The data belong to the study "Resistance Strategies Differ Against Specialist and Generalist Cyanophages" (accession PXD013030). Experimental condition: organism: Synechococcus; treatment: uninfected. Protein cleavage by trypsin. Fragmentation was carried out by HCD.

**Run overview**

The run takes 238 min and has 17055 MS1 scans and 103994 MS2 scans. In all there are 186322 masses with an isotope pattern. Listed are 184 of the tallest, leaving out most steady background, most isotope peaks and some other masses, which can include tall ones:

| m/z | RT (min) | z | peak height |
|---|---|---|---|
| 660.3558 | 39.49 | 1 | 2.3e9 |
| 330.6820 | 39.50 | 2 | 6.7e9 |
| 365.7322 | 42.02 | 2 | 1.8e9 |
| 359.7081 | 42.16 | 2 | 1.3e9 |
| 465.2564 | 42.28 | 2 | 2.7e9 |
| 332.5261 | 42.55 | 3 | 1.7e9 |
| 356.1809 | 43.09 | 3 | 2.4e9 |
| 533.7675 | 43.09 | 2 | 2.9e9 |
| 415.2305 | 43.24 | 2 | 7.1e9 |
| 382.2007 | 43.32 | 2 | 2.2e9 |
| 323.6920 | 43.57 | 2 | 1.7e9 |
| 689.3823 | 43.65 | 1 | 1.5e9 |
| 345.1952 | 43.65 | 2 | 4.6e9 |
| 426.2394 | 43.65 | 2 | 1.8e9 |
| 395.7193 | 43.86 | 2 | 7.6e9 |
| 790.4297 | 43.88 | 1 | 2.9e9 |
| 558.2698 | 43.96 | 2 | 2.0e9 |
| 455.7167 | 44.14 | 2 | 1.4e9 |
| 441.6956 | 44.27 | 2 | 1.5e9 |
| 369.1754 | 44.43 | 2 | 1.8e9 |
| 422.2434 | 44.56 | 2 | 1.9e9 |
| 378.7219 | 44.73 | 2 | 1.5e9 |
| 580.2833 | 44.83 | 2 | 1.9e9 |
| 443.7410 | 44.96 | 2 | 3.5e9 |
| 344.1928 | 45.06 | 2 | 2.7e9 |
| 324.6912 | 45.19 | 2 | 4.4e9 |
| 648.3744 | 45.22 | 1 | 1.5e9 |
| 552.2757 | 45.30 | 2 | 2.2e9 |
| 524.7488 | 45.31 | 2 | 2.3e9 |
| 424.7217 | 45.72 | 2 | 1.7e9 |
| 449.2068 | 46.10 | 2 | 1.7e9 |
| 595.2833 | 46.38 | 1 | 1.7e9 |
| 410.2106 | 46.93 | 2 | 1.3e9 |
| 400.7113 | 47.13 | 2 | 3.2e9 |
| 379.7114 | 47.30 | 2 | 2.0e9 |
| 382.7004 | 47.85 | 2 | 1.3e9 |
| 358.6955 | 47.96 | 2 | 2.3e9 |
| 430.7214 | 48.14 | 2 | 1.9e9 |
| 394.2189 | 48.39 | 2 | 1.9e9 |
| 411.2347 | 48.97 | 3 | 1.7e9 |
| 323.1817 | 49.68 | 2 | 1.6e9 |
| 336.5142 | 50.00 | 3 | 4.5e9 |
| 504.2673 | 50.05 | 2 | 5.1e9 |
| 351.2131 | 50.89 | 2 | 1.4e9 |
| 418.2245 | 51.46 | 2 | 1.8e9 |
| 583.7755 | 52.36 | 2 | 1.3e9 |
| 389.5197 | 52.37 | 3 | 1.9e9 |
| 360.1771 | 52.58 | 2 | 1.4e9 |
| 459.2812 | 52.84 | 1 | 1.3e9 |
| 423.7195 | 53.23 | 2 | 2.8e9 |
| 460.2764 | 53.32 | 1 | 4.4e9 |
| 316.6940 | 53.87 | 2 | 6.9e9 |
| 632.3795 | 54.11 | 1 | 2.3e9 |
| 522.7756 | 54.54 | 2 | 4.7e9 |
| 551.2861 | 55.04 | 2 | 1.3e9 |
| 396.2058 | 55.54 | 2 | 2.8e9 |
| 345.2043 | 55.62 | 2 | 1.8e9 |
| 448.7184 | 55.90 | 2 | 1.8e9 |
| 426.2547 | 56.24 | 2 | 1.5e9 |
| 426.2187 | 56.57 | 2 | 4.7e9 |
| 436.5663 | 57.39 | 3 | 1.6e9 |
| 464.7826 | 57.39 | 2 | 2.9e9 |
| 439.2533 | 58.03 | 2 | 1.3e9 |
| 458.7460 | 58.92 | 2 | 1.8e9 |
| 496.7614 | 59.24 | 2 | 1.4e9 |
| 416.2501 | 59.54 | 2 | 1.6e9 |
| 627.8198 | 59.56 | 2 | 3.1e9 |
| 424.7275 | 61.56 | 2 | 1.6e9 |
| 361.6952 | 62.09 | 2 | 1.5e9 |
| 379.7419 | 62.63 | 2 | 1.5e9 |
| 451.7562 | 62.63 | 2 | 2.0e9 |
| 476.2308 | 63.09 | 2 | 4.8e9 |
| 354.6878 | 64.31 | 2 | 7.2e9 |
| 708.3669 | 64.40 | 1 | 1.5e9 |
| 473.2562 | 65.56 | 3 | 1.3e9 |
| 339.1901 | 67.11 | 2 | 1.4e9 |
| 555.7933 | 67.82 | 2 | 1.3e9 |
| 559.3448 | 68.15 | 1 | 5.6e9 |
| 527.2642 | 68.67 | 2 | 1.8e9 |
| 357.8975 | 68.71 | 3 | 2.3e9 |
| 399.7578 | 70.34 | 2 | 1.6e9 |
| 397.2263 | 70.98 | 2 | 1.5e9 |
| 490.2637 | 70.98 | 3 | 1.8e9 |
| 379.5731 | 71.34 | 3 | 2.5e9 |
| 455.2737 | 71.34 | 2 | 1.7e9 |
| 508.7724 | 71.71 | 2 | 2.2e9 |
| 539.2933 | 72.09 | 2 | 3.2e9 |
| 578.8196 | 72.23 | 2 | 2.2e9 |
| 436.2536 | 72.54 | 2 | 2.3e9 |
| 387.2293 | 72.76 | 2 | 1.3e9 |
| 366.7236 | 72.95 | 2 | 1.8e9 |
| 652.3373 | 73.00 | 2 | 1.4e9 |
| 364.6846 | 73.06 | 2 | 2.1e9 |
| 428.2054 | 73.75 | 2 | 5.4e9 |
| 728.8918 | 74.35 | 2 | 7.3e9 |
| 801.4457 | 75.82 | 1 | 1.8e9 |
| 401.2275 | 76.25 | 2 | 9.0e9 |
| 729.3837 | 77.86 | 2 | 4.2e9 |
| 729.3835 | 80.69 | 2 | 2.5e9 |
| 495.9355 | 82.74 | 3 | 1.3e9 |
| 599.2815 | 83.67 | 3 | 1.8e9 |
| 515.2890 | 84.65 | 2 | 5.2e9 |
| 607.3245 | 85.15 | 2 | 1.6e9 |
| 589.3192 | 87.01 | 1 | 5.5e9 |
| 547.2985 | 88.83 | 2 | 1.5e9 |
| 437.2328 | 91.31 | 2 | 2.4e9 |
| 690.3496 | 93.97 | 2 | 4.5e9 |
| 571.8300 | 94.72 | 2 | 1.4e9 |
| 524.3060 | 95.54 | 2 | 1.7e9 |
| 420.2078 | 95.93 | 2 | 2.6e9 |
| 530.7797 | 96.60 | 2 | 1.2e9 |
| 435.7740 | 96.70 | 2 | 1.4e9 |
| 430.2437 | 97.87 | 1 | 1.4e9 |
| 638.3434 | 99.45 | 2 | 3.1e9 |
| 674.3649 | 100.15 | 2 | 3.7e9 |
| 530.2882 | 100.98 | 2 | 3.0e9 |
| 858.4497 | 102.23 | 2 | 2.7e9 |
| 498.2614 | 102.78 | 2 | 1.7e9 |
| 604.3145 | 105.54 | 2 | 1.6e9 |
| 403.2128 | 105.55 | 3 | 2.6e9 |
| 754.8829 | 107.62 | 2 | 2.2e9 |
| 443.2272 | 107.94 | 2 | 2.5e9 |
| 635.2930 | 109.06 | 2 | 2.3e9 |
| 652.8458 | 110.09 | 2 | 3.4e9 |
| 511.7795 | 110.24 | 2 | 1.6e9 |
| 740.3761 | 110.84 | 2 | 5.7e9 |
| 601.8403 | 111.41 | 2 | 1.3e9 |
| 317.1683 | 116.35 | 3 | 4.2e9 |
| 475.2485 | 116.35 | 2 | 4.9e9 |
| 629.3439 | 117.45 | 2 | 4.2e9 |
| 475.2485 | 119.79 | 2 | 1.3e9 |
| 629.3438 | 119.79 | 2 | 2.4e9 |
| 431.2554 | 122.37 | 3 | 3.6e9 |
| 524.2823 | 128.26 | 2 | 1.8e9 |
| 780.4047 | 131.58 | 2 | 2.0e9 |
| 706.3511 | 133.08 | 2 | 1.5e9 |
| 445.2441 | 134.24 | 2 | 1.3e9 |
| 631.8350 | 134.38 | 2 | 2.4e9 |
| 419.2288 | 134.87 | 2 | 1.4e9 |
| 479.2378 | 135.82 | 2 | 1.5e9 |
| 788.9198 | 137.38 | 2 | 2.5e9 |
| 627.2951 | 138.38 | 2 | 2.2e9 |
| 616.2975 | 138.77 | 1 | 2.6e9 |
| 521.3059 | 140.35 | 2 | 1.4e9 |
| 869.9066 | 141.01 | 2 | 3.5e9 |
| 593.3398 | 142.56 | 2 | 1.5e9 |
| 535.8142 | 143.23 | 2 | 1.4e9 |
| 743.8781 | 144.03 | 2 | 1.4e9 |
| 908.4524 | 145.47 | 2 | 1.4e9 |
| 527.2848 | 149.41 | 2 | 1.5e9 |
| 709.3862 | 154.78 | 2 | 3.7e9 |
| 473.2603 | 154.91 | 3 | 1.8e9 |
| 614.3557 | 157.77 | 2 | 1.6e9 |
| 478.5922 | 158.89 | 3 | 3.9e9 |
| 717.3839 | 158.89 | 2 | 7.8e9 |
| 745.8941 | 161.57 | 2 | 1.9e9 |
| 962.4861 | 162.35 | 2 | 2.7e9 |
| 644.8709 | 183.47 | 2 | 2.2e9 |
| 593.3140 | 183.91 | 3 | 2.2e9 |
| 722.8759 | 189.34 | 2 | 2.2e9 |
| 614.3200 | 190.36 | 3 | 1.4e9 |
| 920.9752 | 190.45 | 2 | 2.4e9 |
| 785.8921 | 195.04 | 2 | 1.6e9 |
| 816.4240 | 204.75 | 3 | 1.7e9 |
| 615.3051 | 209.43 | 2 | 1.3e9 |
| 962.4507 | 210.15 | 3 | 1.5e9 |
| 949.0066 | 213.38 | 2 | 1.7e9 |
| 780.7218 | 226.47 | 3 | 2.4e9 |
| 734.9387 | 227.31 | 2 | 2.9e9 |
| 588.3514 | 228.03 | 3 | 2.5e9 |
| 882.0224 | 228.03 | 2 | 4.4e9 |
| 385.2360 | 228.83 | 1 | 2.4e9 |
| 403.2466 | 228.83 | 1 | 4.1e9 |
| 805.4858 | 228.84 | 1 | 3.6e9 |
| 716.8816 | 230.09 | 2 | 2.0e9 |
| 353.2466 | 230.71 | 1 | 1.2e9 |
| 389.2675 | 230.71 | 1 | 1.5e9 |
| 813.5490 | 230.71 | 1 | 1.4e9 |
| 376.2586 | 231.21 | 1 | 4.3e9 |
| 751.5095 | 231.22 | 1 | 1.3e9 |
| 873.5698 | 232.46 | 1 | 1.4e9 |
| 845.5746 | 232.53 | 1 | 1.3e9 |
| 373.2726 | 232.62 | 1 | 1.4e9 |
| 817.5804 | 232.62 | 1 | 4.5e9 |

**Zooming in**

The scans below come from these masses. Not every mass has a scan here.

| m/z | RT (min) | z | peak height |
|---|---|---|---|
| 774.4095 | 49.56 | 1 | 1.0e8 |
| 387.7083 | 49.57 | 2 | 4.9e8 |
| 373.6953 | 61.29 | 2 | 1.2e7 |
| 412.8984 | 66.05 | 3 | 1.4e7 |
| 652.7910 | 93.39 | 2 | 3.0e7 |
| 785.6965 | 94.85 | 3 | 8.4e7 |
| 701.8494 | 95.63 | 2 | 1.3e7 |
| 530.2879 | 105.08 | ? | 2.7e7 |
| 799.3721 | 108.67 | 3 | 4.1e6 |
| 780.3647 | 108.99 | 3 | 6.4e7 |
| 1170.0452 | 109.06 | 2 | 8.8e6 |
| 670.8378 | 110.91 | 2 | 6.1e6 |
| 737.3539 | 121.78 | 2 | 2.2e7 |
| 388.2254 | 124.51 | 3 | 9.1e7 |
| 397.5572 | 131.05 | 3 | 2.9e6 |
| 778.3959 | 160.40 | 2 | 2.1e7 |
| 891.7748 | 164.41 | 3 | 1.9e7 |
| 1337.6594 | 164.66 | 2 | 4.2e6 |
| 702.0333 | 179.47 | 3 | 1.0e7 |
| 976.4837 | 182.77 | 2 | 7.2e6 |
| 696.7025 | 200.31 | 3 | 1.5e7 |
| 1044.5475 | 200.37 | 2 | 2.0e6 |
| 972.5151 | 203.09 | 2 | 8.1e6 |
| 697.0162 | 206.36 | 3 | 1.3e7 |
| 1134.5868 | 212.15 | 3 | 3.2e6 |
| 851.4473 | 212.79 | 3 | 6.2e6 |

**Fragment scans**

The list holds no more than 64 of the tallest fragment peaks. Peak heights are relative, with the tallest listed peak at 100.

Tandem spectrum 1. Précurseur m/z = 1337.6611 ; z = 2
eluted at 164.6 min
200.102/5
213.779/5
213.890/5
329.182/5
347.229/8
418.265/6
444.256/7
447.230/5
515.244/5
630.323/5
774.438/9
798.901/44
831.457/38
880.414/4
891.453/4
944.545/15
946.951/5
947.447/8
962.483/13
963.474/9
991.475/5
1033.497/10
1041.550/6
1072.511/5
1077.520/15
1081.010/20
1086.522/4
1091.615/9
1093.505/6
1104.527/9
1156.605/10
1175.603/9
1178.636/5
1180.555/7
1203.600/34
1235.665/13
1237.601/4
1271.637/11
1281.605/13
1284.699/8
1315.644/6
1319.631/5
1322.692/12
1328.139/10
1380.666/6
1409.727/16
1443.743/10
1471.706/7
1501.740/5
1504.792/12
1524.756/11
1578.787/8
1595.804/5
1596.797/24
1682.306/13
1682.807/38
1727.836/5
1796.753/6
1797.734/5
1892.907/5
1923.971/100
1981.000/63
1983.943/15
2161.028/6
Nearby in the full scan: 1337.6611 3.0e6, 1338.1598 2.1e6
Assignments:
| m/z | ion |
|---|---|
| 444.256 | y4 |
| 630.323 | y6 +GE |
| 1156.605 | y10 |
| 1271.637 | y11 +D |
| 1596.797 | y14 +PLD |
| 798.901 | y14²⁺ |
| 891.453 | b9 |
| 1077.520 | b11 +AD |
| 1578.787 | y14-H2O |
Ranked matches: {"VVQAFTTGSADPLDDLRQEGEPTAR selected as M+1": "high"}

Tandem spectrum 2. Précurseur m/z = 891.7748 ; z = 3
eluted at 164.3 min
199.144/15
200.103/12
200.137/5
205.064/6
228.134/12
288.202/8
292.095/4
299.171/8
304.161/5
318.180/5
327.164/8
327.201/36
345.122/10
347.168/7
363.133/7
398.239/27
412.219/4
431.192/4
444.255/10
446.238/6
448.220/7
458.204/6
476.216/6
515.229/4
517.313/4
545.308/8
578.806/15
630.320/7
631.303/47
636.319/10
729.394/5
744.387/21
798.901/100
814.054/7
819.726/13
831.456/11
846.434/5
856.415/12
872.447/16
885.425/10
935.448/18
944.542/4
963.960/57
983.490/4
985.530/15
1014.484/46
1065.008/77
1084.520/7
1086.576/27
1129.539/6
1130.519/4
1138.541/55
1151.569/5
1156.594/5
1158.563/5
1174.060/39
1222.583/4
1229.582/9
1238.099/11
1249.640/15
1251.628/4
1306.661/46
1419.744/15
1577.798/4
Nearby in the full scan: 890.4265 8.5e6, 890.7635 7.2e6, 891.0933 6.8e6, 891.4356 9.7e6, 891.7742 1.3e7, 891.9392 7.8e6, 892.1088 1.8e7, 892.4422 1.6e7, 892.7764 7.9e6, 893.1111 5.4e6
Assignments:
| m/z | ion |
|---|---|
| 444.255 | y4 |
| 630.320 | y6 +GE |
| 578.806 | y10²⁺ |
| 636.319 | y11²⁺ +D |
| 798.901 | y14²⁺ +PLD |
| 856.415 | y15²⁺ +D |
| 935.448 | y17²⁺ +SA |
| 963.960 | y18²⁺ +G |
| 1014.484 | y19²⁺ +T |
| 1065.008 | y20²⁺ +T |
| 1138.541 | y21²⁺ +F |
| 1174.060 | y22²⁺ +A |
| 1238.099 | y23²⁺ +Q |
| 199.144 | b2 +VV |
| 327.201 | b3 +Q |
| 398.239 | b4 +A |
| 545.308 | b5 +F |
| 1129.539 | y21-H2O²⁺ |
| 1229.582 | y23-NH3²⁺ |
| 729.394 | b7-H2O |
| 517.313 | a5 |
| 200.103 | internal QA |
| 200.137 | internal VQ-CO |
| 228.134 | internal VQ |
| 299.171 | internal VQA |
| 347.168 | internal QAF |
| 446.238 | internal VQAF |
| 448.220 | internal QAFT |
Ranked matches: {"VVQAFTTGSADPLDDLRQEGEPTAR": "very high"}
Probable second peptide in the scan: GM[Oxidation]SALGYTLQLPTEER, charge 2, m/z 891.44; its peaks: b2 205.064, b3 292.095, y2 304.161, b4 363.133, b5 476.216, y5 631.303, y6 744.387, y7 872.447, y8 985.530, y9 1086.576, b11 1151.569, y10 1249.640, y11 1306.661, y12 1419.744

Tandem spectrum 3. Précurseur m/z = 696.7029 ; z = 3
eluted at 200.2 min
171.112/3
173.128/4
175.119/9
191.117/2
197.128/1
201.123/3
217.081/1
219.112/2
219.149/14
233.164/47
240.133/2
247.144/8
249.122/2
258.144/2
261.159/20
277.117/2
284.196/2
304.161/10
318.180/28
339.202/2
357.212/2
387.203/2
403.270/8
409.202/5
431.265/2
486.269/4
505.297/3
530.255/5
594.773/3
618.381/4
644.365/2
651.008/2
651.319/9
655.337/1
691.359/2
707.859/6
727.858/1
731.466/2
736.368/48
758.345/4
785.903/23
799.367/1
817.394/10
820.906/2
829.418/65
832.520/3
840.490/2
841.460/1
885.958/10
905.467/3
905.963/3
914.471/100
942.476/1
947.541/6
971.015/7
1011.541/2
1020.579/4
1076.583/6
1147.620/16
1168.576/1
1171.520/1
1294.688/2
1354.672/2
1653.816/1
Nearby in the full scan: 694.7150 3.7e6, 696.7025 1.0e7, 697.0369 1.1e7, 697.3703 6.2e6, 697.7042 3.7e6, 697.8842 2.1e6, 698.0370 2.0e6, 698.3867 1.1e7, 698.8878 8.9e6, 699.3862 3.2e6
Assignments:
| m/z | ion |
|---|---|
| 175.119 | y1 +R |
| 304.161 | y2 +E |
| 530.255 | y4 +PE |
| 817.394 | y6 +MR |
| 409.202 | y6²⁺ |
| 594.773 | y9²⁺ +QQD |
| 651.319 | y10²⁺ +I |
| 707.859 | y11²⁺ +L |
| 736.368 | y12²⁺ +G |
| 785.903 | y13²⁺ +V |
| 829.418 | y14²⁺ +S |
| 885.958 | y15²⁺ +L |
| 914.471 | y16²⁺ +G |
| 971.015 | y17²⁺ +L |
| 261.159 | b2 +FL |
| 318.180 | b3 +G |
| 431.265 | b4 +L |
| 1171.520 | y9-NH3 |
| 727.858 | y12-NH3²⁺ |
| 820.906 | y14-NH3²⁺ |
| 905.467 | y16-H2O²⁺ |
| 905.963 | y16-NH3²⁺ |
| 233.164 | a2 |
| 403.270 | a4 |
| 171.112 | internal LG |
| 173.128 | internal LS-CO |
| 201.123 | internal LS |
| 240.133 | internal GLS-H2O |
| 258.144 | internal GLS |
| 284.196 | internal LGL |
| 357.212 | internal GLSV |
Ranked matches: {"FLGLSVGLIQQDMRPEER": "very high"}

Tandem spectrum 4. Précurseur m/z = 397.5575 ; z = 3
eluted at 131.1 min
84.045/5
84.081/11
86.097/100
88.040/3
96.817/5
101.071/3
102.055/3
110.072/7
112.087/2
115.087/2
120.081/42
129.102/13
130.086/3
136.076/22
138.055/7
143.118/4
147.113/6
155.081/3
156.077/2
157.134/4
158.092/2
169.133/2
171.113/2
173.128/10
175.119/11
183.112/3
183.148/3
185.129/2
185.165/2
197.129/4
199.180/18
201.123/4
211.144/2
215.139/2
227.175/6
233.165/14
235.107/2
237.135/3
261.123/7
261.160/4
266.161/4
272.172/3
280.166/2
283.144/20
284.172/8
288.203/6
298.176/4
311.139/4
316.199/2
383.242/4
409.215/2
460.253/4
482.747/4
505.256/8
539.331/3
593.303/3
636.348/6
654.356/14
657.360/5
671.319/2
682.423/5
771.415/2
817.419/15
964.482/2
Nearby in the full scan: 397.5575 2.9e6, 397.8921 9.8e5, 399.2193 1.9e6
Assignments:
| m/z | ion |
|---|---|
| 147.113 | y1 +K |
| 284.172 | y2 +H |
| 383.242 | y3 +V |
| 539.331 | y5 +GV |
| 654.356 | y6 +S[Formyl] |
| 817.419 | y7 +Y |
| 409.215 | y7²⁺ |
| 964.482 | y8 +F |
| 482.747 | y8²⁺ |
| 227.175 | b2 +IL |
| 129.102 | y1-H2O |
| 130.086 | y1-NH3 |
| 266.161 | y2-H2O |
| 636.348 | y6-H2O |
| 199.180 | a2 |
| 233.165 | internal LF-CO |
| 237.135 | internal VH |
| 261.160 | internal LF |
| 283.144 | internal FY-CO |
| 311.139 | internal FY |
| 84.081 | immonium K-NH3 |
| 86.097 | immonium L/I |
| 110.072 | immonium H |
| 120.081 | immonium F |
| 136.076 | immonium Y |
Ranked matches: {"ILFYS[Formyl]GVVHK": "high"}

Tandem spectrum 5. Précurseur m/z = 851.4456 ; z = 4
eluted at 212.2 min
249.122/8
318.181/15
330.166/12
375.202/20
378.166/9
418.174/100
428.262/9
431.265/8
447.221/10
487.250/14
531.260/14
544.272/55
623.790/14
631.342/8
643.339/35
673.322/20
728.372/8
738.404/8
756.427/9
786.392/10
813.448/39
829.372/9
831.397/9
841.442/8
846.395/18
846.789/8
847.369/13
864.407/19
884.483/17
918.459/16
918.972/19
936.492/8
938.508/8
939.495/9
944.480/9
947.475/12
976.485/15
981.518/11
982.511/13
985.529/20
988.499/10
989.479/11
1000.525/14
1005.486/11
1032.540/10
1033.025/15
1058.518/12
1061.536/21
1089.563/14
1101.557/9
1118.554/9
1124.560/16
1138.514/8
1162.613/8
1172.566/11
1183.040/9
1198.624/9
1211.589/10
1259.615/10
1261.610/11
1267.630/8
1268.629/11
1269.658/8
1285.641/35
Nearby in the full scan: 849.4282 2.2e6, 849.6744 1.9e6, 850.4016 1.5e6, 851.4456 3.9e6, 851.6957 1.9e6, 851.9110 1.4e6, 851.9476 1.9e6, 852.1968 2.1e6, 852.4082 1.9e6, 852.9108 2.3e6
Assignments:
| m/z | ion |
|---|---|
| 487.250 | y5 |
| 544.272 | y6 +G |
| 643.339 | y7 +V |
| 756.427 | y8 +L |
| 813.448 | y9 +G |
| 884.483 | y10 +A |
| 985.529 | y11 +T |
| 936.492 | y19²⁺ |
| 1000.525 | y20²⁺ +Q |
| 846.789 | y26³⁺ |
| 864.407 | b8 |
| 846.395 | b8-H2O |
| 1285.641 | b13-H2O |
| 330.166 | internal EVT |
Ranked matches: {"ETYNSLGVPIGATVQAIQAM[Oxidation]KEVTAGLVGPDAGK selected as M+1": "high"}

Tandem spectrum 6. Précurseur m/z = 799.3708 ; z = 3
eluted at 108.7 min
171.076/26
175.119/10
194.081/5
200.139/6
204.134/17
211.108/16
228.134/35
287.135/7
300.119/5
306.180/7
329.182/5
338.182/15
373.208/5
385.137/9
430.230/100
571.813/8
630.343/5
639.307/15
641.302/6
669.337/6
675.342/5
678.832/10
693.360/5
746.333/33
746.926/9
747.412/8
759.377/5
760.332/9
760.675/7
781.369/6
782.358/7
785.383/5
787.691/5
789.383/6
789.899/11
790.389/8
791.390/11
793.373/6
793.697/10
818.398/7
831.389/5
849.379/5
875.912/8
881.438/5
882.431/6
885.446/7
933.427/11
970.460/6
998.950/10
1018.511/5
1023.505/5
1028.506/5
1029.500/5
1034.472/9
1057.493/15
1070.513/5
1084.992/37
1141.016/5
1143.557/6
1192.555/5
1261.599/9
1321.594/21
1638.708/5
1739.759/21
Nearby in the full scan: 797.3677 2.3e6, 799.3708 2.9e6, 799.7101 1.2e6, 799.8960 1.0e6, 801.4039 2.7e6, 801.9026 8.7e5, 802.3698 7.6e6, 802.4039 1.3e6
Assignments:
| m/z | ion |
|---|---|
| 204.134 | y1 +K[Carbamidomethyl] |
| 430.230 | y3 +PE |
| 630.343 | y5 +SI |
| 759.377 | y6 +E |
| 789.899 | y13²⁺ |
| 818.398 | y14²⁺ +G |
| 875.912 | y15²⁺ +D |
| 933.427 | y16²⁺ +D |
| 998.950 | y17²⁺ +M |
| 1034.472 | y18²⁺ +A |
| 1084.992 | y19²⁺ +T |
| 228.134 | b2 +VQ |
| 329.182 | b3 +T |
| 781.369 | y13-NH3²⁺ |
| 211.108 | b2-NH3 |
| 200.139 | a2 |
| 793.373 | precursor-H2O³⁺ |
| 793.697 | precursor-NH3³⁺ |
Ranked matches: {"VQTAMDDGATRQEAYESIPEK[Carbamidomethyl]": "moderate", "VQTAMDDGATRQEAYESIPE[Carbamidomethyl]K": "very low"}
The site of the modification is ambiguous.

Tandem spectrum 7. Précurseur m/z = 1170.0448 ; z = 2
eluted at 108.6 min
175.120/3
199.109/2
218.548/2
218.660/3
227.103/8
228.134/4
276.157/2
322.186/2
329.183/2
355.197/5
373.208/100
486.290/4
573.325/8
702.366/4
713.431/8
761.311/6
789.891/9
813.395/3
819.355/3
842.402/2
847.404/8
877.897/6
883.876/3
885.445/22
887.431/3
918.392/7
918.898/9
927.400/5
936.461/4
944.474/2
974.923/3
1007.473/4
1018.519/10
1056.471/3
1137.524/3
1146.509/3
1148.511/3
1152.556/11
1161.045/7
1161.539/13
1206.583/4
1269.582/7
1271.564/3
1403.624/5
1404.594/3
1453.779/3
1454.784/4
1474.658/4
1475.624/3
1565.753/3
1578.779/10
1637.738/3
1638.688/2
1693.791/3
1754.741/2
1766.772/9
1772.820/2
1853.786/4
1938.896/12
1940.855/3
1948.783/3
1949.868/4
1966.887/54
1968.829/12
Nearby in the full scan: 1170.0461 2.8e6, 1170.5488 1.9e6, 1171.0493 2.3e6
Assignments:
| m/z | ion |
|---|---|
| 276.157 | y2 +EK |
| 373.208 | y3 +P |
| 486.290 | y4 +I |
| 573.325 | y5 +S |
| 702.366 | y6 +E |
| 936.461 | y8 +AY |
| 1578.779 | y14 |
| 789.891 | y14²⁺ |
| 1693.791 | y15 +D |
| 847.404 | y15²⁺ |
| 1056.471 | y19²⁺ |
| 228.134 | b2 +VQ |
| 329.183 | b3 +T |
| 761.311 | b7 |
| 1146.509 | b11 |
| 1403.624 | b13 +QE |
| 1474.658 | b14 +A |
| 1637.738 | b15 +Y |
| 819.355 | b15²⁺ |
| 1766.772 | b16 +E |
| 883.876 | b16²⁺ |
| 1853.786 | b17 +S |
| 927.400 | b17²⁺ |
| 1966.887 | b18 +I |
| 355.197 | y3-H2O |
| 918.392 | b17-H2O²⁺ |
| 918.898 | b17-NH3²⁺ |
| 1949.868 | b18-NH3 |
| 974.923 | b18-H2O²⁺ |
| 1938.896 | a18 |
| 1161.045 | precursor-H2O²⁺ |
| 1161.539 | precursor-NH3²⁺ |
| 199.109 | internal PE-CO |
| 227.103 | internal PE |
Ranked matches: {"VQTAMDDGATRQEAYESIPEK": "very high"}

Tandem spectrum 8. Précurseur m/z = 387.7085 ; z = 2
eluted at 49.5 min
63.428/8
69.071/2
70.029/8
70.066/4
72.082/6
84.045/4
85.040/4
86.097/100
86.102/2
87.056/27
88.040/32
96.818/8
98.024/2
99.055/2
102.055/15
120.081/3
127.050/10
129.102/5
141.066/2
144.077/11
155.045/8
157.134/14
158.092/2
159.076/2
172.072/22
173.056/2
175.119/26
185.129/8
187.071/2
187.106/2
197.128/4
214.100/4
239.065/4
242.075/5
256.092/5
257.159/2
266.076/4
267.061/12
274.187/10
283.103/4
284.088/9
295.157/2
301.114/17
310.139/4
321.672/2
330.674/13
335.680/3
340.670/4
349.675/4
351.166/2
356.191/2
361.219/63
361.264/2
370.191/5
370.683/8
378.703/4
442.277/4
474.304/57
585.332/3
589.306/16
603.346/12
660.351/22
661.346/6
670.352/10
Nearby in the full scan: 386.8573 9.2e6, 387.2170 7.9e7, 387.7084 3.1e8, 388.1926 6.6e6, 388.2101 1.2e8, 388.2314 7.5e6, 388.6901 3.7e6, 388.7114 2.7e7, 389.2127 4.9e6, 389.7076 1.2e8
Assignments:
| m/z | ion |
|---|---|
| 175.119 | y1 +R |
| 274.187 | y2 +V |
| 361.219 | y3 +S |
| 474.304 | y4 +I |
| 603.346 | y5 +E |
| 172.072 | b2 +NG |
| 301.114 | b3 +E |
| 158.092 | y1-NH3 |
| 257.159 | y2-NH3 |
| 585.332 | y5-H2O |
| 155.045 | b2-NH3 |
| 283.103 | b3-H2O |
| 284.088 | b3-NH3 |
| 87.056 | a1 |
| 144.077 | a2 |
| 378.703 | precursor-H2O²⁺ |
| 159.076 | internal GE-CO |
| 187.071 | internal GE |
| 187.106 | internal SV |
| 72.082 | immonium V |
| 84.045 | immonium E-H2O |
| 86.097 | immonium L/I |
| 102.055 | immonium E |
Ranked matches: {"NGEISVR": "very high"}

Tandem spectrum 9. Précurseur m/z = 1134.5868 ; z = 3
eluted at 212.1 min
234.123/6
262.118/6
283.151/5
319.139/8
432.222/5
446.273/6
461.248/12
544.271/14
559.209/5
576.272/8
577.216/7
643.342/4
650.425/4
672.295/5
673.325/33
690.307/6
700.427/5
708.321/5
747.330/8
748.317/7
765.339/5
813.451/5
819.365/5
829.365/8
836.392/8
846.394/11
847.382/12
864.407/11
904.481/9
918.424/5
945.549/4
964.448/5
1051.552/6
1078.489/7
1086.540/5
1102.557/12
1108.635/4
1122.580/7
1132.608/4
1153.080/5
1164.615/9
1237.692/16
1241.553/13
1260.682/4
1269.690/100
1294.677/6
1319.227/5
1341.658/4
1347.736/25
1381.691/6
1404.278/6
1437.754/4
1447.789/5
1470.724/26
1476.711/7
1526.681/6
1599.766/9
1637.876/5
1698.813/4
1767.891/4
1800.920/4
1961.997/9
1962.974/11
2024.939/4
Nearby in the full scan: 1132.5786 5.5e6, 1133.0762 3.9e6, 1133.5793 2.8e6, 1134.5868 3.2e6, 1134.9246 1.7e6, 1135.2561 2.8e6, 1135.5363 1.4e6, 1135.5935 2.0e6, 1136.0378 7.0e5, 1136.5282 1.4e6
Assignments:
| m/z | ion |
|---|---|
| 544.271 | y6 |
| 643.342 | y7 +V |
| 813.451 | y9 +GL |
| 1800.920 | y18 |
| 1164.615 | y24²⁺ |
| 1269.690 | y26²⁺ +PI |
| 1319.227 | y27²⁺ +V |
| 1347.736 | y28²⁺ +G |
| 1404.278 | y29²⁺ +L |
| 1447.789 | y30²⁺ +S |
| 708.321 | b6 |
| 765.339 | b7 +G |
| 864.407 | b8 +V |
| 1237.692 | y26-CH4SO²⁺ |
| 1260.682 | y26-H2O²⁺ |
| 577.216 | b5-H2O |
| 690.307 | b6-H2O |
| 747.330 | b7-H2O |
| 748.317 | b7-NH3 |
| 846.394 | b8-H2O |
| 847.382 | b8-NH3 |
| 1086.540 | b21-NH3²⁺ |
Ranked matches: {"ETYNSLGVPIGATVQAIQAM[Oxidation]KEVTAGLVGPDAGK": "high"}

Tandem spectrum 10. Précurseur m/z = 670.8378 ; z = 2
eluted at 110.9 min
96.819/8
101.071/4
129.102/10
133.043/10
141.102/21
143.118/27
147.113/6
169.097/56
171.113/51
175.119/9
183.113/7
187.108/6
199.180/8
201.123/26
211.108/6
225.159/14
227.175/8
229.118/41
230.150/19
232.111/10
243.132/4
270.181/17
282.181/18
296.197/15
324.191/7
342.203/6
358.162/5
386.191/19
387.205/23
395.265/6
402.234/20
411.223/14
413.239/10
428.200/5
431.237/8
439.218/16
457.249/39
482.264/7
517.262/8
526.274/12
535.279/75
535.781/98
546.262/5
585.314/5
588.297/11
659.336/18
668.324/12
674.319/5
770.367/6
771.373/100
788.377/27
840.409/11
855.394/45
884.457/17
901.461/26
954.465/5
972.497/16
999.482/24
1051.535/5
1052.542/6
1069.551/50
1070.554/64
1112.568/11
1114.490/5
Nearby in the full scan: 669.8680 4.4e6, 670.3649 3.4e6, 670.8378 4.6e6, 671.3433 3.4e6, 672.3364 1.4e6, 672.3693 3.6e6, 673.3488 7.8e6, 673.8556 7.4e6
Assignments:
| m/z | ion |
|---|---|
| 175.119 | y1 +R |
| 431.237 | y4 +AAN |
| 546.262 | y5 +D |
| 674.319 | y6 +Q |
| 771.373 | y7 +P |
| 386.191 | y7²⁺ |
| 884.457 | y8 +L |
| 999.482 | y9 +D |
| 1112.568 | y10 +I |
| 229.118 | b2 +EV |
| 342.203 | b3 +I |
| 211.108 | b2-H2O |
| 324.191 | b3-H2O |
| 439.218 | b4-H2O |
| 201.123 | a2 |
| 101.071 | immonium Q |
Ranked matches: {"EVIDLPQDAANR": "high"}

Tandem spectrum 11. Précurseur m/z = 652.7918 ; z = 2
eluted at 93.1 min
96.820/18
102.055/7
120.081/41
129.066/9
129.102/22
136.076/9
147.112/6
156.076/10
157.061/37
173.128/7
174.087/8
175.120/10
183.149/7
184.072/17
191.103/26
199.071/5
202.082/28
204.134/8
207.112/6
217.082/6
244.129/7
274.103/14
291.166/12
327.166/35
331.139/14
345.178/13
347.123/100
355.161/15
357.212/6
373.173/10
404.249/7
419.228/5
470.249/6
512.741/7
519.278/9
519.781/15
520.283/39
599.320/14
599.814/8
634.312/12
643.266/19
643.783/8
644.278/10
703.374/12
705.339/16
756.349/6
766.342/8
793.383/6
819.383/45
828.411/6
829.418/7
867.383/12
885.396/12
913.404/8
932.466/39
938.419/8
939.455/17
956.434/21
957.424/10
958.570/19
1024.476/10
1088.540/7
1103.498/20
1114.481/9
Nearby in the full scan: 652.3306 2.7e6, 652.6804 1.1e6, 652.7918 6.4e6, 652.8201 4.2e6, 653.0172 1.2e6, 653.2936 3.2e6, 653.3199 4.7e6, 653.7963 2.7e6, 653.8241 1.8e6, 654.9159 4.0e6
Assignments:
| m/z | ion |
|---|---|
| 191.103 | y2 +TA |
| 643.266 | y6 |
| 756.349 | y7 +L |
| 885.396 | y8 +E |
| 956.434 | y9 +A |
| 1103.498 | y10 +F |
| 202.082 | b2 +[Carbamidomethyl]-GS |
| 1114.481 | b10 |
| 867.383 | y8-H2O |
| 938.419 | y9-H2O |
| 184.072 | b2-H2O |
| 331.139 | b3-H2O |
| 174.087 | a2 |
| 643.783 | precursor-H2O²⁺ |
| 644.278 | precursor-NH3²⁺ |
| 102.055 | immonium E |
| 120.081 | immonium F |
Ranked matches: {"[Carbamidomethyl]-GSFAELHEGETA": "moderate"}

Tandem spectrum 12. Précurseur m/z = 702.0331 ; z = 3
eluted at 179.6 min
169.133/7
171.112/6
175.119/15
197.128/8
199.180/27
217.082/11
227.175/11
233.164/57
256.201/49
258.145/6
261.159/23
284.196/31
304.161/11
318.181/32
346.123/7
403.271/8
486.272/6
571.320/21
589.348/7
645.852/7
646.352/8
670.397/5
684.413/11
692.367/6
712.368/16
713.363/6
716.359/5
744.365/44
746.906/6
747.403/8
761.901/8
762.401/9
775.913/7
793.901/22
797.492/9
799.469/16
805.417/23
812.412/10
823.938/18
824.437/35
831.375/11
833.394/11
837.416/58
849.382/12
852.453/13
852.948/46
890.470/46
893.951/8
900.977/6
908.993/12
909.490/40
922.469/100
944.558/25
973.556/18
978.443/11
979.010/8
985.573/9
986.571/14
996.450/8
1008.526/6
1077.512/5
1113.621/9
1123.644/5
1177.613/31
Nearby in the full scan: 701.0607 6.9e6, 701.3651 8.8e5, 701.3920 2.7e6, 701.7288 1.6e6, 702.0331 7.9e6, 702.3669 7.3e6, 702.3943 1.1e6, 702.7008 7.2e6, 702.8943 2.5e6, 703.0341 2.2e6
Compared with scan 3, the neutral mass is about 15.99 Da heavier. Shared peaks include scan 3's b2, b3, y1 and y2. Moved by the same mass, divided by the ion's charge: that scan's y6 to 833.394, y12²⁺ to 744.365, y13²⁺ to 793.901, y14²⁺ to 837.416, y15²⁺ to 893.951.
Assignments:
| m/z | ion |
|---|---|
| 175.119 | y1 +R |
| 304.161 | y2 +E |
| 833.394 | y6 |
| 744.365 | y12²⁺ |
| 793.901 | y13²⁺ +V |
| 837.416 | y14²⁺ +S |
| 893.951 | y15²⁺ +L |
| 922.469 | y16²⁺ +G |
| 979.010 | y17²⁺ +L |
| 261.159 | b2 +FL |
| 318.181 | b3 +G |
| 712.368 | y12-CH4SO²⁺ |
| 761.901 | y13-CH4SO²⁺ |
| 805.417 | y14-CH4SO²⁺ |
| 890.470 | y16-CH4SO²⁺ |
| 233.164 | a2 |
| 258.145 | internal GLS |
| 284.196 | internal LGL |
| 762.401 | y13-CH4SO²⁺ M+1 |
Ranked matches: {"FLGLSVGLIQQDM[Oxidation]RPEER": "very high"}

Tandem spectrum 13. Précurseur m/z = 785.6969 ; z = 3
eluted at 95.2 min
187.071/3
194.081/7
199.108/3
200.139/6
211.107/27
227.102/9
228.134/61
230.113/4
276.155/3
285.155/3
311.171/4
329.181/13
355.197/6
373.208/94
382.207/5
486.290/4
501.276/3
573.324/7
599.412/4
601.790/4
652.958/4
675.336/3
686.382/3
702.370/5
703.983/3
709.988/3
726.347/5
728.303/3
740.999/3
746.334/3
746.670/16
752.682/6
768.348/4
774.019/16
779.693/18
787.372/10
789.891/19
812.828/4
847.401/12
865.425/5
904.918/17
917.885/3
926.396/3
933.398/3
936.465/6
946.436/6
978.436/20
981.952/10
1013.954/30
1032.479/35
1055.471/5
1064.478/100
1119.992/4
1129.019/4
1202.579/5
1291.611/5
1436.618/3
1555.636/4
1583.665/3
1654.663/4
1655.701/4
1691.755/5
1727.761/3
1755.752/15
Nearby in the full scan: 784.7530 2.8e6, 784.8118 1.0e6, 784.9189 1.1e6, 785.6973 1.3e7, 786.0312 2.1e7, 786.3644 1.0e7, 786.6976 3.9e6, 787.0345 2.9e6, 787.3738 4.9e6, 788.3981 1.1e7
Compared with scan 7, the neutral mass is about 15.99 Da heavier. The peaks in common include scan 7's y2, y3, y4, y5, y6, y8, y14²⁺ and y15²⁺. Moved by the same mass, divided by the ion's charge: that scan's y19²⁺ to 1064.478.
Assignments:
| m/z | ion |
|---|---|
| 276.155 | y2 +EK |
| 373.208 | y3 +P |
| 486.290 | y4 +I |
| 573.324 | y5 +S |
| 702.370 | y6 +E |
| 865.425 | y7 +Y |
| 936.465 | y8 +A |
| 675.336 | y11²⁺ +RQE |
| 789.891 | y14²⁺ +GAT |
| 847.401 | y15²⁺ +D |
| 904.918 | y16²⁺ +D |
| 978.436 | y17²⁺ +M[Oxidation] |
| 1013.954 | y18²⁺ +A |
| 1064.478 | y19²⁺ +T |
| 709.988 | y19³⁺ |
| 228.134 | b2 +VQ |
| 329.181 | b3 +T |
| 355.197 | y3-H2O |
| 946.436 | y17-CH4SO²⁺ |
| 981.952 | y18-CH4SO²⁺ |
| 1032.479 | y19-CH4SO²⁺ |
| 1055.471 | y19-H2O²⁺ |
| 1119.992 | y20-NH3²⁺ |
| 211.107 | b2-NH3 |
| 311.171 | b3-H2O |
| 382.207 | b4-H2O |
| 926.396 | b17-H2O²⁺ |
| 200.139 | a2 |
| 779.693 | precursor-H2O³⁺ |
| 199.108 | internal PE-CO |
| 227.102 | internal PE |
| 230.113 | internal QT |
Ranked matches: {"VQTAM[Oxidation]DDGATRQEAYESIPEK": "very high"}

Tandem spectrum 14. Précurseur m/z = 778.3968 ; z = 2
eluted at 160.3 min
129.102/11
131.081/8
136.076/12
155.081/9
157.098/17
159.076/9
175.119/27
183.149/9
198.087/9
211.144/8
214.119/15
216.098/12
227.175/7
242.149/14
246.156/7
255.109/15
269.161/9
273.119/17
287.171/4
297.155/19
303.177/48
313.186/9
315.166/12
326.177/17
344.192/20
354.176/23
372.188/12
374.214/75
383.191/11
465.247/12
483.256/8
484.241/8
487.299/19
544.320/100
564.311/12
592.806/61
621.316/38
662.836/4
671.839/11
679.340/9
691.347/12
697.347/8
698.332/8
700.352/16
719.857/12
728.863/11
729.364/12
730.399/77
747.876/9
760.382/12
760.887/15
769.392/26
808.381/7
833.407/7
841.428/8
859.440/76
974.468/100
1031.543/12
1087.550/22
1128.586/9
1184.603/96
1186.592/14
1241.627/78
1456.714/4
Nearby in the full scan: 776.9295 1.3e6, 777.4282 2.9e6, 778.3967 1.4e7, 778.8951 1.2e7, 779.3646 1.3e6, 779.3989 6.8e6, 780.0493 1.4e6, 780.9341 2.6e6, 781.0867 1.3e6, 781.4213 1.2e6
Assignments:
| m/z | ion |
|---|---|
| 175.119 | y1 +R |
| 246.156 | y2 +A |
| 303.177 | y3 +G |
| 374.214 | y4 +A |
| 487.299 | y5 +I |
| 544.320 | y6 +G |
| 730.399 | y7 +W |
| 859.440 | y8 +E |
| 974.468 | y9 +D |
| 1087.550 | y10 +L |
| 1184.603 | y11 +P |
| 592.806 | y11²⁺ |
| 1241.627 | y12 +G |
| 621.316 | y12²⁺ |
| 671.839 | y13²⁺ +T |
| 700.352 | y14²⁺ +G |
| 1456.714 | y15 +G |
| 728.863 | y15²⁺ |
| 157.098 | b2 +VG |
| 214.119 | b3 +G |
| 315.166 | b4 +T |
| 372.188 | b5 +G |
| 697.347 | b8 +PLD |
| 841.428 | y8-H2O |
| 662.836 | y13-H2O²⁺ |
| 691.347 | y14-H2O²⁺ |
| 719.857 | y15-H2O²⁺ |
| 297.155 | b4-H2O |
| 354.176 | b5-H2O |
| 564.311 | b7-H2O |
| 679.340 | b8-H2O |
| 808.381 | b9-H2O |
| 129.102 | a2 |
| 287.171 | a4 |
| 344.192 | a5 |
| 769.392 | precursor-H2O²⁺ |
| 131.081 | internal GT-CO |
| 155.081 | internal GP |
| 159.076 | internal GT |
| 183.149 | internal PL-CO |
| 198.087 | internal GGT-H2O |
| 211.144 | internal PL |
| 216.098 | internal GGT |
| 242.149 | internal GIA |
| 273.119 | internal GGTG |
| 313.186 | internal IAGA |
| 383.191 | internal GPLD |
| 729.364 | y15²⁺ M+1 |
Ranked matches: {"VGGTGPLDEWGIAGAR": "very high"}

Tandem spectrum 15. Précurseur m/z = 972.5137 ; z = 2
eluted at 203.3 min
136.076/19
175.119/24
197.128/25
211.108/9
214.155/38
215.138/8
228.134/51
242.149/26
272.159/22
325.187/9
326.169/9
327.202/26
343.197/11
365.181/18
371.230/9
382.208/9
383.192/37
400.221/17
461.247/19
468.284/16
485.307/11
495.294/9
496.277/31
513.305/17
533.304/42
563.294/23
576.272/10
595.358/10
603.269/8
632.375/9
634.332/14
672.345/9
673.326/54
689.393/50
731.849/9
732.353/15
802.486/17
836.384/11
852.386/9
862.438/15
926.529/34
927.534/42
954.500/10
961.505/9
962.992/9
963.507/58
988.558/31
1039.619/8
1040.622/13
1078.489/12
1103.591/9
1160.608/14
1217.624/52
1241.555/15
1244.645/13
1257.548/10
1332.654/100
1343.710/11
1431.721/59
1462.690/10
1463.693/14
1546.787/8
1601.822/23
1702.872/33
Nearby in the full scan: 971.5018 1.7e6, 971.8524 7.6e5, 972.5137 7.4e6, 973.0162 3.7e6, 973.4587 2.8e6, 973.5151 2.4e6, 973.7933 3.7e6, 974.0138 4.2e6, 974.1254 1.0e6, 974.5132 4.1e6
Assignments:
| m/z | ion |
|---|---|
| 175.119 | y1 +R |
| 533.304 | y5 |
| 632.375 | y6 +V |
| 689.393 | y7 +G |
| 802.486 | y8 +L |
| 988.558 | y9 +W |
| 1103.591 | y10 +D |
| 1160.608 | y11 +G |
| 1217.624 | y12 +G |
| 1332.654 | y13 +D |
| 1431.721 | y14 +V |
| 1601.822 | y16 +GL |
| 1702.872 | y17 +T |
| 242.149 | b2 +QI |
| 343.197 | b3 +T |
| 400.221 | b4 +G |
| 513.305 | b5 +L |
| 325.187 | b3-H2O |
| 326.169 | b3-NH3 |
| 382.208 | b4-H2O |
| 383.192 | b4-NH3 |
| 495.294 | b5-H2O |
| 496.277 | b5-NH3 |
| 214.155 | a2 |
| 485.307 | a5 |
| 963.507 | precursor-H2O²⁺ |
| 197.128 | internal IT-H2O |
| 215.138 | internal IT |
| 272.159 | internal ITG |
| 371.230 | internal TGLV |
Ranked matches: {"QITGLVDGGDWLGVSGTLR": "very high"}

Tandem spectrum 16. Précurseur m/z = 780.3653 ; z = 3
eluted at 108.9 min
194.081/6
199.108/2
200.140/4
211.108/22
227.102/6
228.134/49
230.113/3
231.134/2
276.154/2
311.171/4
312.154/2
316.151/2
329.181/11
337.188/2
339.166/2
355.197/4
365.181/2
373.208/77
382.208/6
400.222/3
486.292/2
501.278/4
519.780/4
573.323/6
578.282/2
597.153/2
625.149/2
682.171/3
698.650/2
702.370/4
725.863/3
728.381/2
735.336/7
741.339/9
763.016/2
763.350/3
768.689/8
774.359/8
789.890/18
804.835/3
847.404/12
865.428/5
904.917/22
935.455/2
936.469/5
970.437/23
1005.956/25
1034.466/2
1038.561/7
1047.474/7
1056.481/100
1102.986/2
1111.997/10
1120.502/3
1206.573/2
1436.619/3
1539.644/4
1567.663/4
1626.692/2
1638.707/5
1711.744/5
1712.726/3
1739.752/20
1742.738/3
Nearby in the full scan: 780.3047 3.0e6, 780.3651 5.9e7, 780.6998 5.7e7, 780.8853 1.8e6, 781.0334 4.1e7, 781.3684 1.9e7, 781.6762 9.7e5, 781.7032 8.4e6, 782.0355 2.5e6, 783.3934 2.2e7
Same neutral mass as scan 7, in a different charge state and at about the same time. Shared peaks include scan 7's y3, y4, y5, y6, y8, y14²⁺, y15²⁺ and y19²⁺.
Assignments:
| m/z | ion |
|---|---|
| 276.154 | y2 +EK |
| 373.208 | y3 +P |
| 486.292 | y4 +I |
| 573.323 | y5 +S |
| 702.370 | y6 +E |
| 865.428 | y7 +Y |
| 936.469 | y8 +A |
| 725.863 | y12²⁺ |
| 789.890 | y14²⁺ +GA |
| 847.404 | y15²⁺ +D |
| 904.917 | y16²⁺ +D |
| 970.437 | y17²⁺ +M |
| 1005.956 | y18²⁺ +A |
| 1056.481 | y19²⁺ +T |
| 1120.502 | y20²⁺ +Q |
| 228.134 | b2 +VQ |
| 329.181 | b3 +T |
| 400.222 | b4 +A |
| 355.197 | y3-H2O |
| 1047.474 | y19-H2O²⁺ |
| 1111.997 | y20-NH3²⁺ |
| 211.108 | b2-NH3 |
| 311.171 | b3-H2O |
| 312.154 | b3-NH3 |
| 382.208 | b4-H2O |
| 200.140 | a2 |
| 774.359 | precursor-H2O³⁺ |
| 199.108 | internal PE-CO |
| 227.102 | internal PE |
| 230.113 | internal QT |
Ranked matches: {"VQTAMDDGATRQEAYESIPEK": "very high"}

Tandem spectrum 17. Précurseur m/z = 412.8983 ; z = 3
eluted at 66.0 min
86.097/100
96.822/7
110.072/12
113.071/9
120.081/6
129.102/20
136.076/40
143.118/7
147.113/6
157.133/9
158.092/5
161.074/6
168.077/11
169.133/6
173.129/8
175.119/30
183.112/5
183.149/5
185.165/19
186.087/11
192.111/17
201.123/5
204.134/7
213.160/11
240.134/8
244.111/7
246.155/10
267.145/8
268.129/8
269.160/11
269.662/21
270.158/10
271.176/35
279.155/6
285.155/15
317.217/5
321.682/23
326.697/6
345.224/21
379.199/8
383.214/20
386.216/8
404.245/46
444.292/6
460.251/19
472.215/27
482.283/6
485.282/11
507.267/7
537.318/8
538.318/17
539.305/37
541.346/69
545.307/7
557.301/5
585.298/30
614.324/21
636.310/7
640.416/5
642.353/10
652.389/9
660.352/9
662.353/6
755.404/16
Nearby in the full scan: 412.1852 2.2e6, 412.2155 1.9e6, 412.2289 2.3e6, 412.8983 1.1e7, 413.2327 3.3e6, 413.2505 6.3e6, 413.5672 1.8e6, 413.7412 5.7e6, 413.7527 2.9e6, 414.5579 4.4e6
Assignments:
| m/z | ion |
|---|---|
| 175.119 | y1 +R |
| 246.155 | y2 +A |
| 383.214 | y3 +H |
| 192.111 | y3²⁺ |
| 482.283 | y4 +V |
| 539.305 | y5 +G |
| 270.158 | y5²⁺ |
| 652.389 | y6 +L |
| 326.697 | y6²⁺ |
| 472.215 | b4 |
| 585.298 | b5 +I |
| 755.404 | b7 +LG |
| 158.092 | y1-NH3 |
| 557.301 | a5 |
| 86.097 | immonium L/I |
| 110.072 | immonium H |
Ranked matches: {"GREEILGVHAR": "very high"}
Probable second peptide in the scan: QGVPVAVR, charge 2, m/z 413.25; its peaks: b2 186.087, b3 285.155, y3 345.224, y4 444.292, y5 541.346, y6 640.416

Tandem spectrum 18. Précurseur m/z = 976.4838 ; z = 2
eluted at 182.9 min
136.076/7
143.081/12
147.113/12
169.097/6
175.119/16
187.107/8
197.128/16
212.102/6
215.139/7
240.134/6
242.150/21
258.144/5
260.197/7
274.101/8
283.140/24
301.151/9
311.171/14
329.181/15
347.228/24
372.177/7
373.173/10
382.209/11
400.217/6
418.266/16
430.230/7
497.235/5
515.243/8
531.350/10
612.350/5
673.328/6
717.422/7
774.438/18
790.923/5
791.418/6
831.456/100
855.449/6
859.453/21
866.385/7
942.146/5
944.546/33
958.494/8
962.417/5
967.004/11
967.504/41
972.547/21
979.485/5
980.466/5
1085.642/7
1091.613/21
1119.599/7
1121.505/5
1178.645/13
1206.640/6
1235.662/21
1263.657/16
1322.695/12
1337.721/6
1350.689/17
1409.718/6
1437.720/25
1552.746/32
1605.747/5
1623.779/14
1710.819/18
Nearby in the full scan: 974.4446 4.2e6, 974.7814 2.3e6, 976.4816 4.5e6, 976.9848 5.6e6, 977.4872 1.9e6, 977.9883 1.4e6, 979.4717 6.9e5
Assignments: no ion series assigned
Ranked matches: no reliable match

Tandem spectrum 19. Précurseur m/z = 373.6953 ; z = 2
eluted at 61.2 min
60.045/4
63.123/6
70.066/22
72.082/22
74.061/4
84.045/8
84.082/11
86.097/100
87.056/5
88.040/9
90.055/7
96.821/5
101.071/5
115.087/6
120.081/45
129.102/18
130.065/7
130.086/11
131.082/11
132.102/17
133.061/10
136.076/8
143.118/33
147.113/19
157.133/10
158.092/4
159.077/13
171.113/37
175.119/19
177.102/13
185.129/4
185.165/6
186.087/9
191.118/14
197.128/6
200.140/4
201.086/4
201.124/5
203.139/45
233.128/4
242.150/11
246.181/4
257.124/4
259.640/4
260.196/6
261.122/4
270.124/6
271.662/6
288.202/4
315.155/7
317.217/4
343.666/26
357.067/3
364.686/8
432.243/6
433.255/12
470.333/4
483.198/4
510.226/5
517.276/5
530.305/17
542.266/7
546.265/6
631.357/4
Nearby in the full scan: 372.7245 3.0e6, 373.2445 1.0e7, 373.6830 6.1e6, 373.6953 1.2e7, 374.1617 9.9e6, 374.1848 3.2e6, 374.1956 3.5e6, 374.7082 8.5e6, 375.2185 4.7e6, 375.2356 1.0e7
Assignments:
| m/z | ion |
|---|---|
| 147.113 | y1 +K |
| 517.276 | y4 +PWS |
| 159.077 | b2 +SA |
| 129.102 | y1-H2O |
| 130.086 | y1-NH3 |
| 60.045 | a1 |
| 131.082 | a2 |
| 364.686 | precursor-H2O²⁺ |
| 70.066 | immonium P |
| 84.082 | immonium K-NH3 |
Ranked matches: {"SAAPWSK": "high"}

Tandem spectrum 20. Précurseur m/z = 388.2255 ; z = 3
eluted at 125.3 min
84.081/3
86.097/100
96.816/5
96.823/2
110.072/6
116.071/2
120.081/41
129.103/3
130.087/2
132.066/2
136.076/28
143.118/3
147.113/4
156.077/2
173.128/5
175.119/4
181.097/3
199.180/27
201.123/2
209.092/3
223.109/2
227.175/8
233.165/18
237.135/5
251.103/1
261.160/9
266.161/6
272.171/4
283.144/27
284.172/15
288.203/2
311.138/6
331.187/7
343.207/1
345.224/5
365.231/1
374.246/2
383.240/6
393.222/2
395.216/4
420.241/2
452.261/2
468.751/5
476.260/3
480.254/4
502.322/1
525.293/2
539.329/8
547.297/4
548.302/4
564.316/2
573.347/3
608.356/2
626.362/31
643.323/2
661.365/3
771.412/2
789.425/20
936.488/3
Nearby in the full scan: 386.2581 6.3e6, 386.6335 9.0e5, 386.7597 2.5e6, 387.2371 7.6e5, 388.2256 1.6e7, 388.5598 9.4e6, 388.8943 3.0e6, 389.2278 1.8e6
Compared with scan 4, this peptide measures about 28.00 Da lighter. Shared peaks include scan 4's b2, y1, y2, y3 and y5. Moved by the same mass, divided by the ion's charge: scan 4's y6 to 626.362, y7 to 789.425, y7²⁺ to 395.216, y8 to 936.488, y8²⁺ to 468.751.
Assignments:
| m/z | ion |
|---|---|
| 147.113 | y1 +K |
| 284.172 | y2 +H |
| 383.240 | y3 +V |
| 539.329 | y5 +GV |
| 626.362 | y6 +S |
| 789.425 | y7 +Y |
| 395.216 | y7²⁺ |
| 936.488 | y8 +F |
| 468.751 | y8²⁺ |
| 525.293 | y9²⁺ +L |
| 227.175 | b2 +IL |
| 374.246 | b3 +F |
| 129.103 | y1-H2O |
| 130.087 | y1-NH3 |
| 266.161 | y2-H2O |
| 365.231 | y3-H2O |
| 608.356 | y6-H2O |
| 771.412 | y7-H2O |
| 199.180 | a2 |
| 223.109 | internal YS-CO |
| 233.165 | internal LF-CO |
| 237.135 | internal VH |
| 251.103 | internal YS |
| 261.160 | internal LF |
| 283.144 | internal FY-CO |
| 311.138 | internal FY |
| 393.222 | internal GVVH |
| 84.081 | immonium K-NH3 |
| 86.097 | immonium L/I |
| 110.072 | immonium H |
| 120.081 | immonium F |
| 136.076 | immonium Y |
Ranked matches: {"ILFYSGVVHK": "very high"}

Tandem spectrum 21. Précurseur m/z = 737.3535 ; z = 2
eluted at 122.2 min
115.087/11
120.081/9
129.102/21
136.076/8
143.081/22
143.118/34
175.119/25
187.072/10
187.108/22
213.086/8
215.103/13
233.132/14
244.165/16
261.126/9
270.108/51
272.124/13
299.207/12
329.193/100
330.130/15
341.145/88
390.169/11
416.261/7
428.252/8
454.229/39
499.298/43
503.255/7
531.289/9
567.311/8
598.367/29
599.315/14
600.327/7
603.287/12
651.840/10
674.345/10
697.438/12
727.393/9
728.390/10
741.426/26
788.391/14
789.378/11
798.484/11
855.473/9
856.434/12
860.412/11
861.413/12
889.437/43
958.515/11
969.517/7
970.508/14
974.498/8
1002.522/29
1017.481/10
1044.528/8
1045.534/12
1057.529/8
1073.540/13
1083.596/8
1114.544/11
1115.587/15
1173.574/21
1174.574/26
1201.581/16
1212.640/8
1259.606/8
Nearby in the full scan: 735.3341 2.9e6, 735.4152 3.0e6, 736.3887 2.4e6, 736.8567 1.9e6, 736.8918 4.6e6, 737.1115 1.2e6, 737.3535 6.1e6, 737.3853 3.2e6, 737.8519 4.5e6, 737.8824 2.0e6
Assignments:
| m/z | ion |
|---|---|
| 175.119 | y1 +R |
| 329.193 | y3 +PG |
| 499.298 | y5 +GI |
| 598.367 | y6 +V |
| 697.438 | y7 +V |
| 798.484 | y8 +T |
| 958.515 | y9 +C[Carbamidomethyl] |
| 1073.540 | y10 +D |
| 1259.606 | y12 +DA |
| 215.103 | b2 +DV |
| 330.130 | b3 +D |
| 187.108 | a2 |
Ranked matches: {"DVDADC[Carbamidomethyl]TVVGIPGR": "very high"}
Probable second peptide in the scan: AAESGSDNPLDQLR, charge 2, m/z 736.85; its peaks: b2 143.081, b3 272.124, y3 416.261, y4 531.289, y6 741.426, y7 855.473, y9 1057.529, y10 1114.544, y11 1201.581

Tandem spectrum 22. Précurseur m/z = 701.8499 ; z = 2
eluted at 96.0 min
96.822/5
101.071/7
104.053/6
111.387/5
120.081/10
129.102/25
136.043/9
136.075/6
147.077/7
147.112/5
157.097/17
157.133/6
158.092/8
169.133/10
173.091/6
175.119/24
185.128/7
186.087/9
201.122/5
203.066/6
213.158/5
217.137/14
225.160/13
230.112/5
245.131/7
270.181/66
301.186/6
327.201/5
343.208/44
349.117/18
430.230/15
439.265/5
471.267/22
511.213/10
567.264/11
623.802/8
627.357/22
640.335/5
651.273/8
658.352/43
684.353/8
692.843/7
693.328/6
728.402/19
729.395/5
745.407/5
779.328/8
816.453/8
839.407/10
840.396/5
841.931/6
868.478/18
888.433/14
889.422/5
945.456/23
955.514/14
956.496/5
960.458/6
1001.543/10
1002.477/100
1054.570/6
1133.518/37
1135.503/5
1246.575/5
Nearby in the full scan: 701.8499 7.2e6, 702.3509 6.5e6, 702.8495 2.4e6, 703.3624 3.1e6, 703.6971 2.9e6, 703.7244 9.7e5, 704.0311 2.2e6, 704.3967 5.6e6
Assignments:
| m/z | ion |
|---|---|
| 175.119 | y1 +R |
| 343.208 | y3 +PA |
| 471.267 | y4 +Q |
| 627.357 | y6 +GV |
| 728.402 | y7 +T |
| 888.433 | y8 +C[Carbamidomethyl] |
| 945.456 | y9 +G |
| 1002.477 | y10 +G |
| 1133.518 | y11 +M |
| 567.264 | y11²⁺ |
| 623.802 | y12²⁺ +L |
| 157.097 | b2 +GV |
| 270.181 | b3 +L |
| 158.092 | y1-NH3 |
| 129.102 | a2 |
| 692.843 | precursor-H2O²⁺ |
| 213.158 | internal VL |
| 217.137 | internal LM-CO |
| 245.131 | internal LM |
| 101.071 | immonium Q |
| 104.053 | immonium M |
Ranked matches: {"GVLMGGC[Carbamidomethyl]TGVQPAR": "very high"}

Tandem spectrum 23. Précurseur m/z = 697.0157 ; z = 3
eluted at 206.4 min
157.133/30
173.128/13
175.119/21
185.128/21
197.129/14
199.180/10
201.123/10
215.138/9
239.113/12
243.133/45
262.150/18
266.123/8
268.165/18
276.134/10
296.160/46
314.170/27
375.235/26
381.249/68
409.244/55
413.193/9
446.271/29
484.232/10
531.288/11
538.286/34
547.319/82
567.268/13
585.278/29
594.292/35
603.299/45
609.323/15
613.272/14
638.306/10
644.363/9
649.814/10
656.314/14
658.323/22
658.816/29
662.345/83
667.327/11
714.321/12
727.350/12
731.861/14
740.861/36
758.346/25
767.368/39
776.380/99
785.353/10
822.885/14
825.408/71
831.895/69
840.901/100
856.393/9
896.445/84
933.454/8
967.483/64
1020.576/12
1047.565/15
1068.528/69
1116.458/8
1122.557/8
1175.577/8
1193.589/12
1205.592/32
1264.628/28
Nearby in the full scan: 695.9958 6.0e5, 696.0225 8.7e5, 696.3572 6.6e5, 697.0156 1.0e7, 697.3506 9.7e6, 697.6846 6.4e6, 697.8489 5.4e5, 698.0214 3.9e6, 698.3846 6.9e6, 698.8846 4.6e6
Assignments:
| m/z | ion |
|---|---|
| 175.119 | y1 +R |
| 262.150 | y2 +S |
| 375.235 | y3 +I |
| 446.271 | y4 +A |
| 547.319 | y5 +T |
| 662.345 | y6 +D |
| 825.408 | y7 +Y |
| 896.445 | y8 +A |
| 967.483 | y9 +A |
| 1068.528 | y10 +T |
| 1205.592 | y11 +H |
| 603.299 | y11²⁺ |
| 667.327 | y12²⁺ +Q |
| 740.861 | y13²⁺ +F |
| 776.380 | y14²⁺ +A |
| 840.901 | y15²⁺ +E |
| 296.160 | b3 +[Gln->pyro-Glu]-QLA |
| 409.244 | b4 +L |
| 538.286 | b5 +E |
| 609.323 | b6 +A |
| 1122.557 | b10 |
| 1193.589 | b11 +A |
| 1264.628 | b12 +A |
| 594.292 | y11-H2O²⁺ |
| 658.323 | y12-H2O²⁺ |
| 658.816 | y12-NH3²⁺ |
| 731.861 | y13-H2O²⁺ |
| 767.368 | y14-H2O²⁺ |
| 831.895 | y15-H2O²⁺ |
| 1175.577 | b11-H2O |
| 197.129 | a2 |
| 268.165 | a3 |
| 381.249 | a4 |
| 157.133 | internal LA-CO |
| 173.128 | internal IS-CO |
| 185.128 | internal LA |
| 201.123 | internal IS |
| 215.138 | internal LE-CO |
| 239.113 | internal HT |
| 243.133 | internal LE |
| 266.123 | internal QH |
| 276.134 | internal FQ |
| 314.170 | internal ALE |
| 413.193 | internal FQH |
| 484.232 | internal AFQH |
Ranked matches: {"[Gln->pyro-Glu]-QLALEAFQHTAAYDTAISR": "very high"}

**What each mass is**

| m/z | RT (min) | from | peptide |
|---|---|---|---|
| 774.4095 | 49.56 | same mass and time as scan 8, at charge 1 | NGEISVR |
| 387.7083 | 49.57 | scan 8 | NGEISVR |
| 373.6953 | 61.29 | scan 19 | SAAPWSK |
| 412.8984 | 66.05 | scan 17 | GREEILGVHAR |
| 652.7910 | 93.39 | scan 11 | [Carbamidomethyl]-GSFAELHEGETA (uncertain) |
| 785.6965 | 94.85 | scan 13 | VQTAM[Oxidation]DDGATRQEAYESIPEK |
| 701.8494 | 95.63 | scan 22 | GVLMGGC[Carbamidomethyl]TGVQPAR |
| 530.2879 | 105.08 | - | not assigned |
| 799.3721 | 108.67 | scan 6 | VQTAMDDGATRQEAYESIPEK[Carbamidomethyl] (uncertain) |
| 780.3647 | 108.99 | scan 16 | VQTAMDDGATRQEAYESIPEK |
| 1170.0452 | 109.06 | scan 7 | VQTAMDDGATRQEAYESIPEK |
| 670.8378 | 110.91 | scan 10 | EVIDLPQDAANR |
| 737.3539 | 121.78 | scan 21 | DVDADC[Carbamidomethyl]TVVGIPGR |
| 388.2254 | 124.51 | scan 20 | ILFYSGVVHK |
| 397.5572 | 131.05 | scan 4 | ILFYS[Formyl]GVVHK |
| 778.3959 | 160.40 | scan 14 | VGGTGPLDEWGIAGAR |
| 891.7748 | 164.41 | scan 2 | VVQAFTTGSADPLDDLRQEGEPTAR |
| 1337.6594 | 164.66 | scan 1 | VVQAFTTGSADPLDDLRQEGEPTAR selected as M+1 |
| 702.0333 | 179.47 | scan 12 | FLGLSVGLIQQDM[Oxidation]RPEER |
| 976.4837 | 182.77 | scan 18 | not assigned |
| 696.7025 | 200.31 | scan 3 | FLGLSVGLIQQDMRPEER |
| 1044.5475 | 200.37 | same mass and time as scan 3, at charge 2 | FLGLSVGLIQQDMRPEER |
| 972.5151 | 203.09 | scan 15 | QITGLVDGGDWLGVSGTLR |
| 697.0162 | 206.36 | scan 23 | [Gln->pyro-Glu]-QLALEAFQHTAAYDTAISR |
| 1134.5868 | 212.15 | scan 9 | ETYNSLGVPIGATVQAIQAM[Oxidation]KEVTAGLVGPDAGK |
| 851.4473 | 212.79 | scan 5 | ETYNSLGVPIGATVQAIQAM[Oxidation]KEVTAGLVGPDAGK selected as M+1 |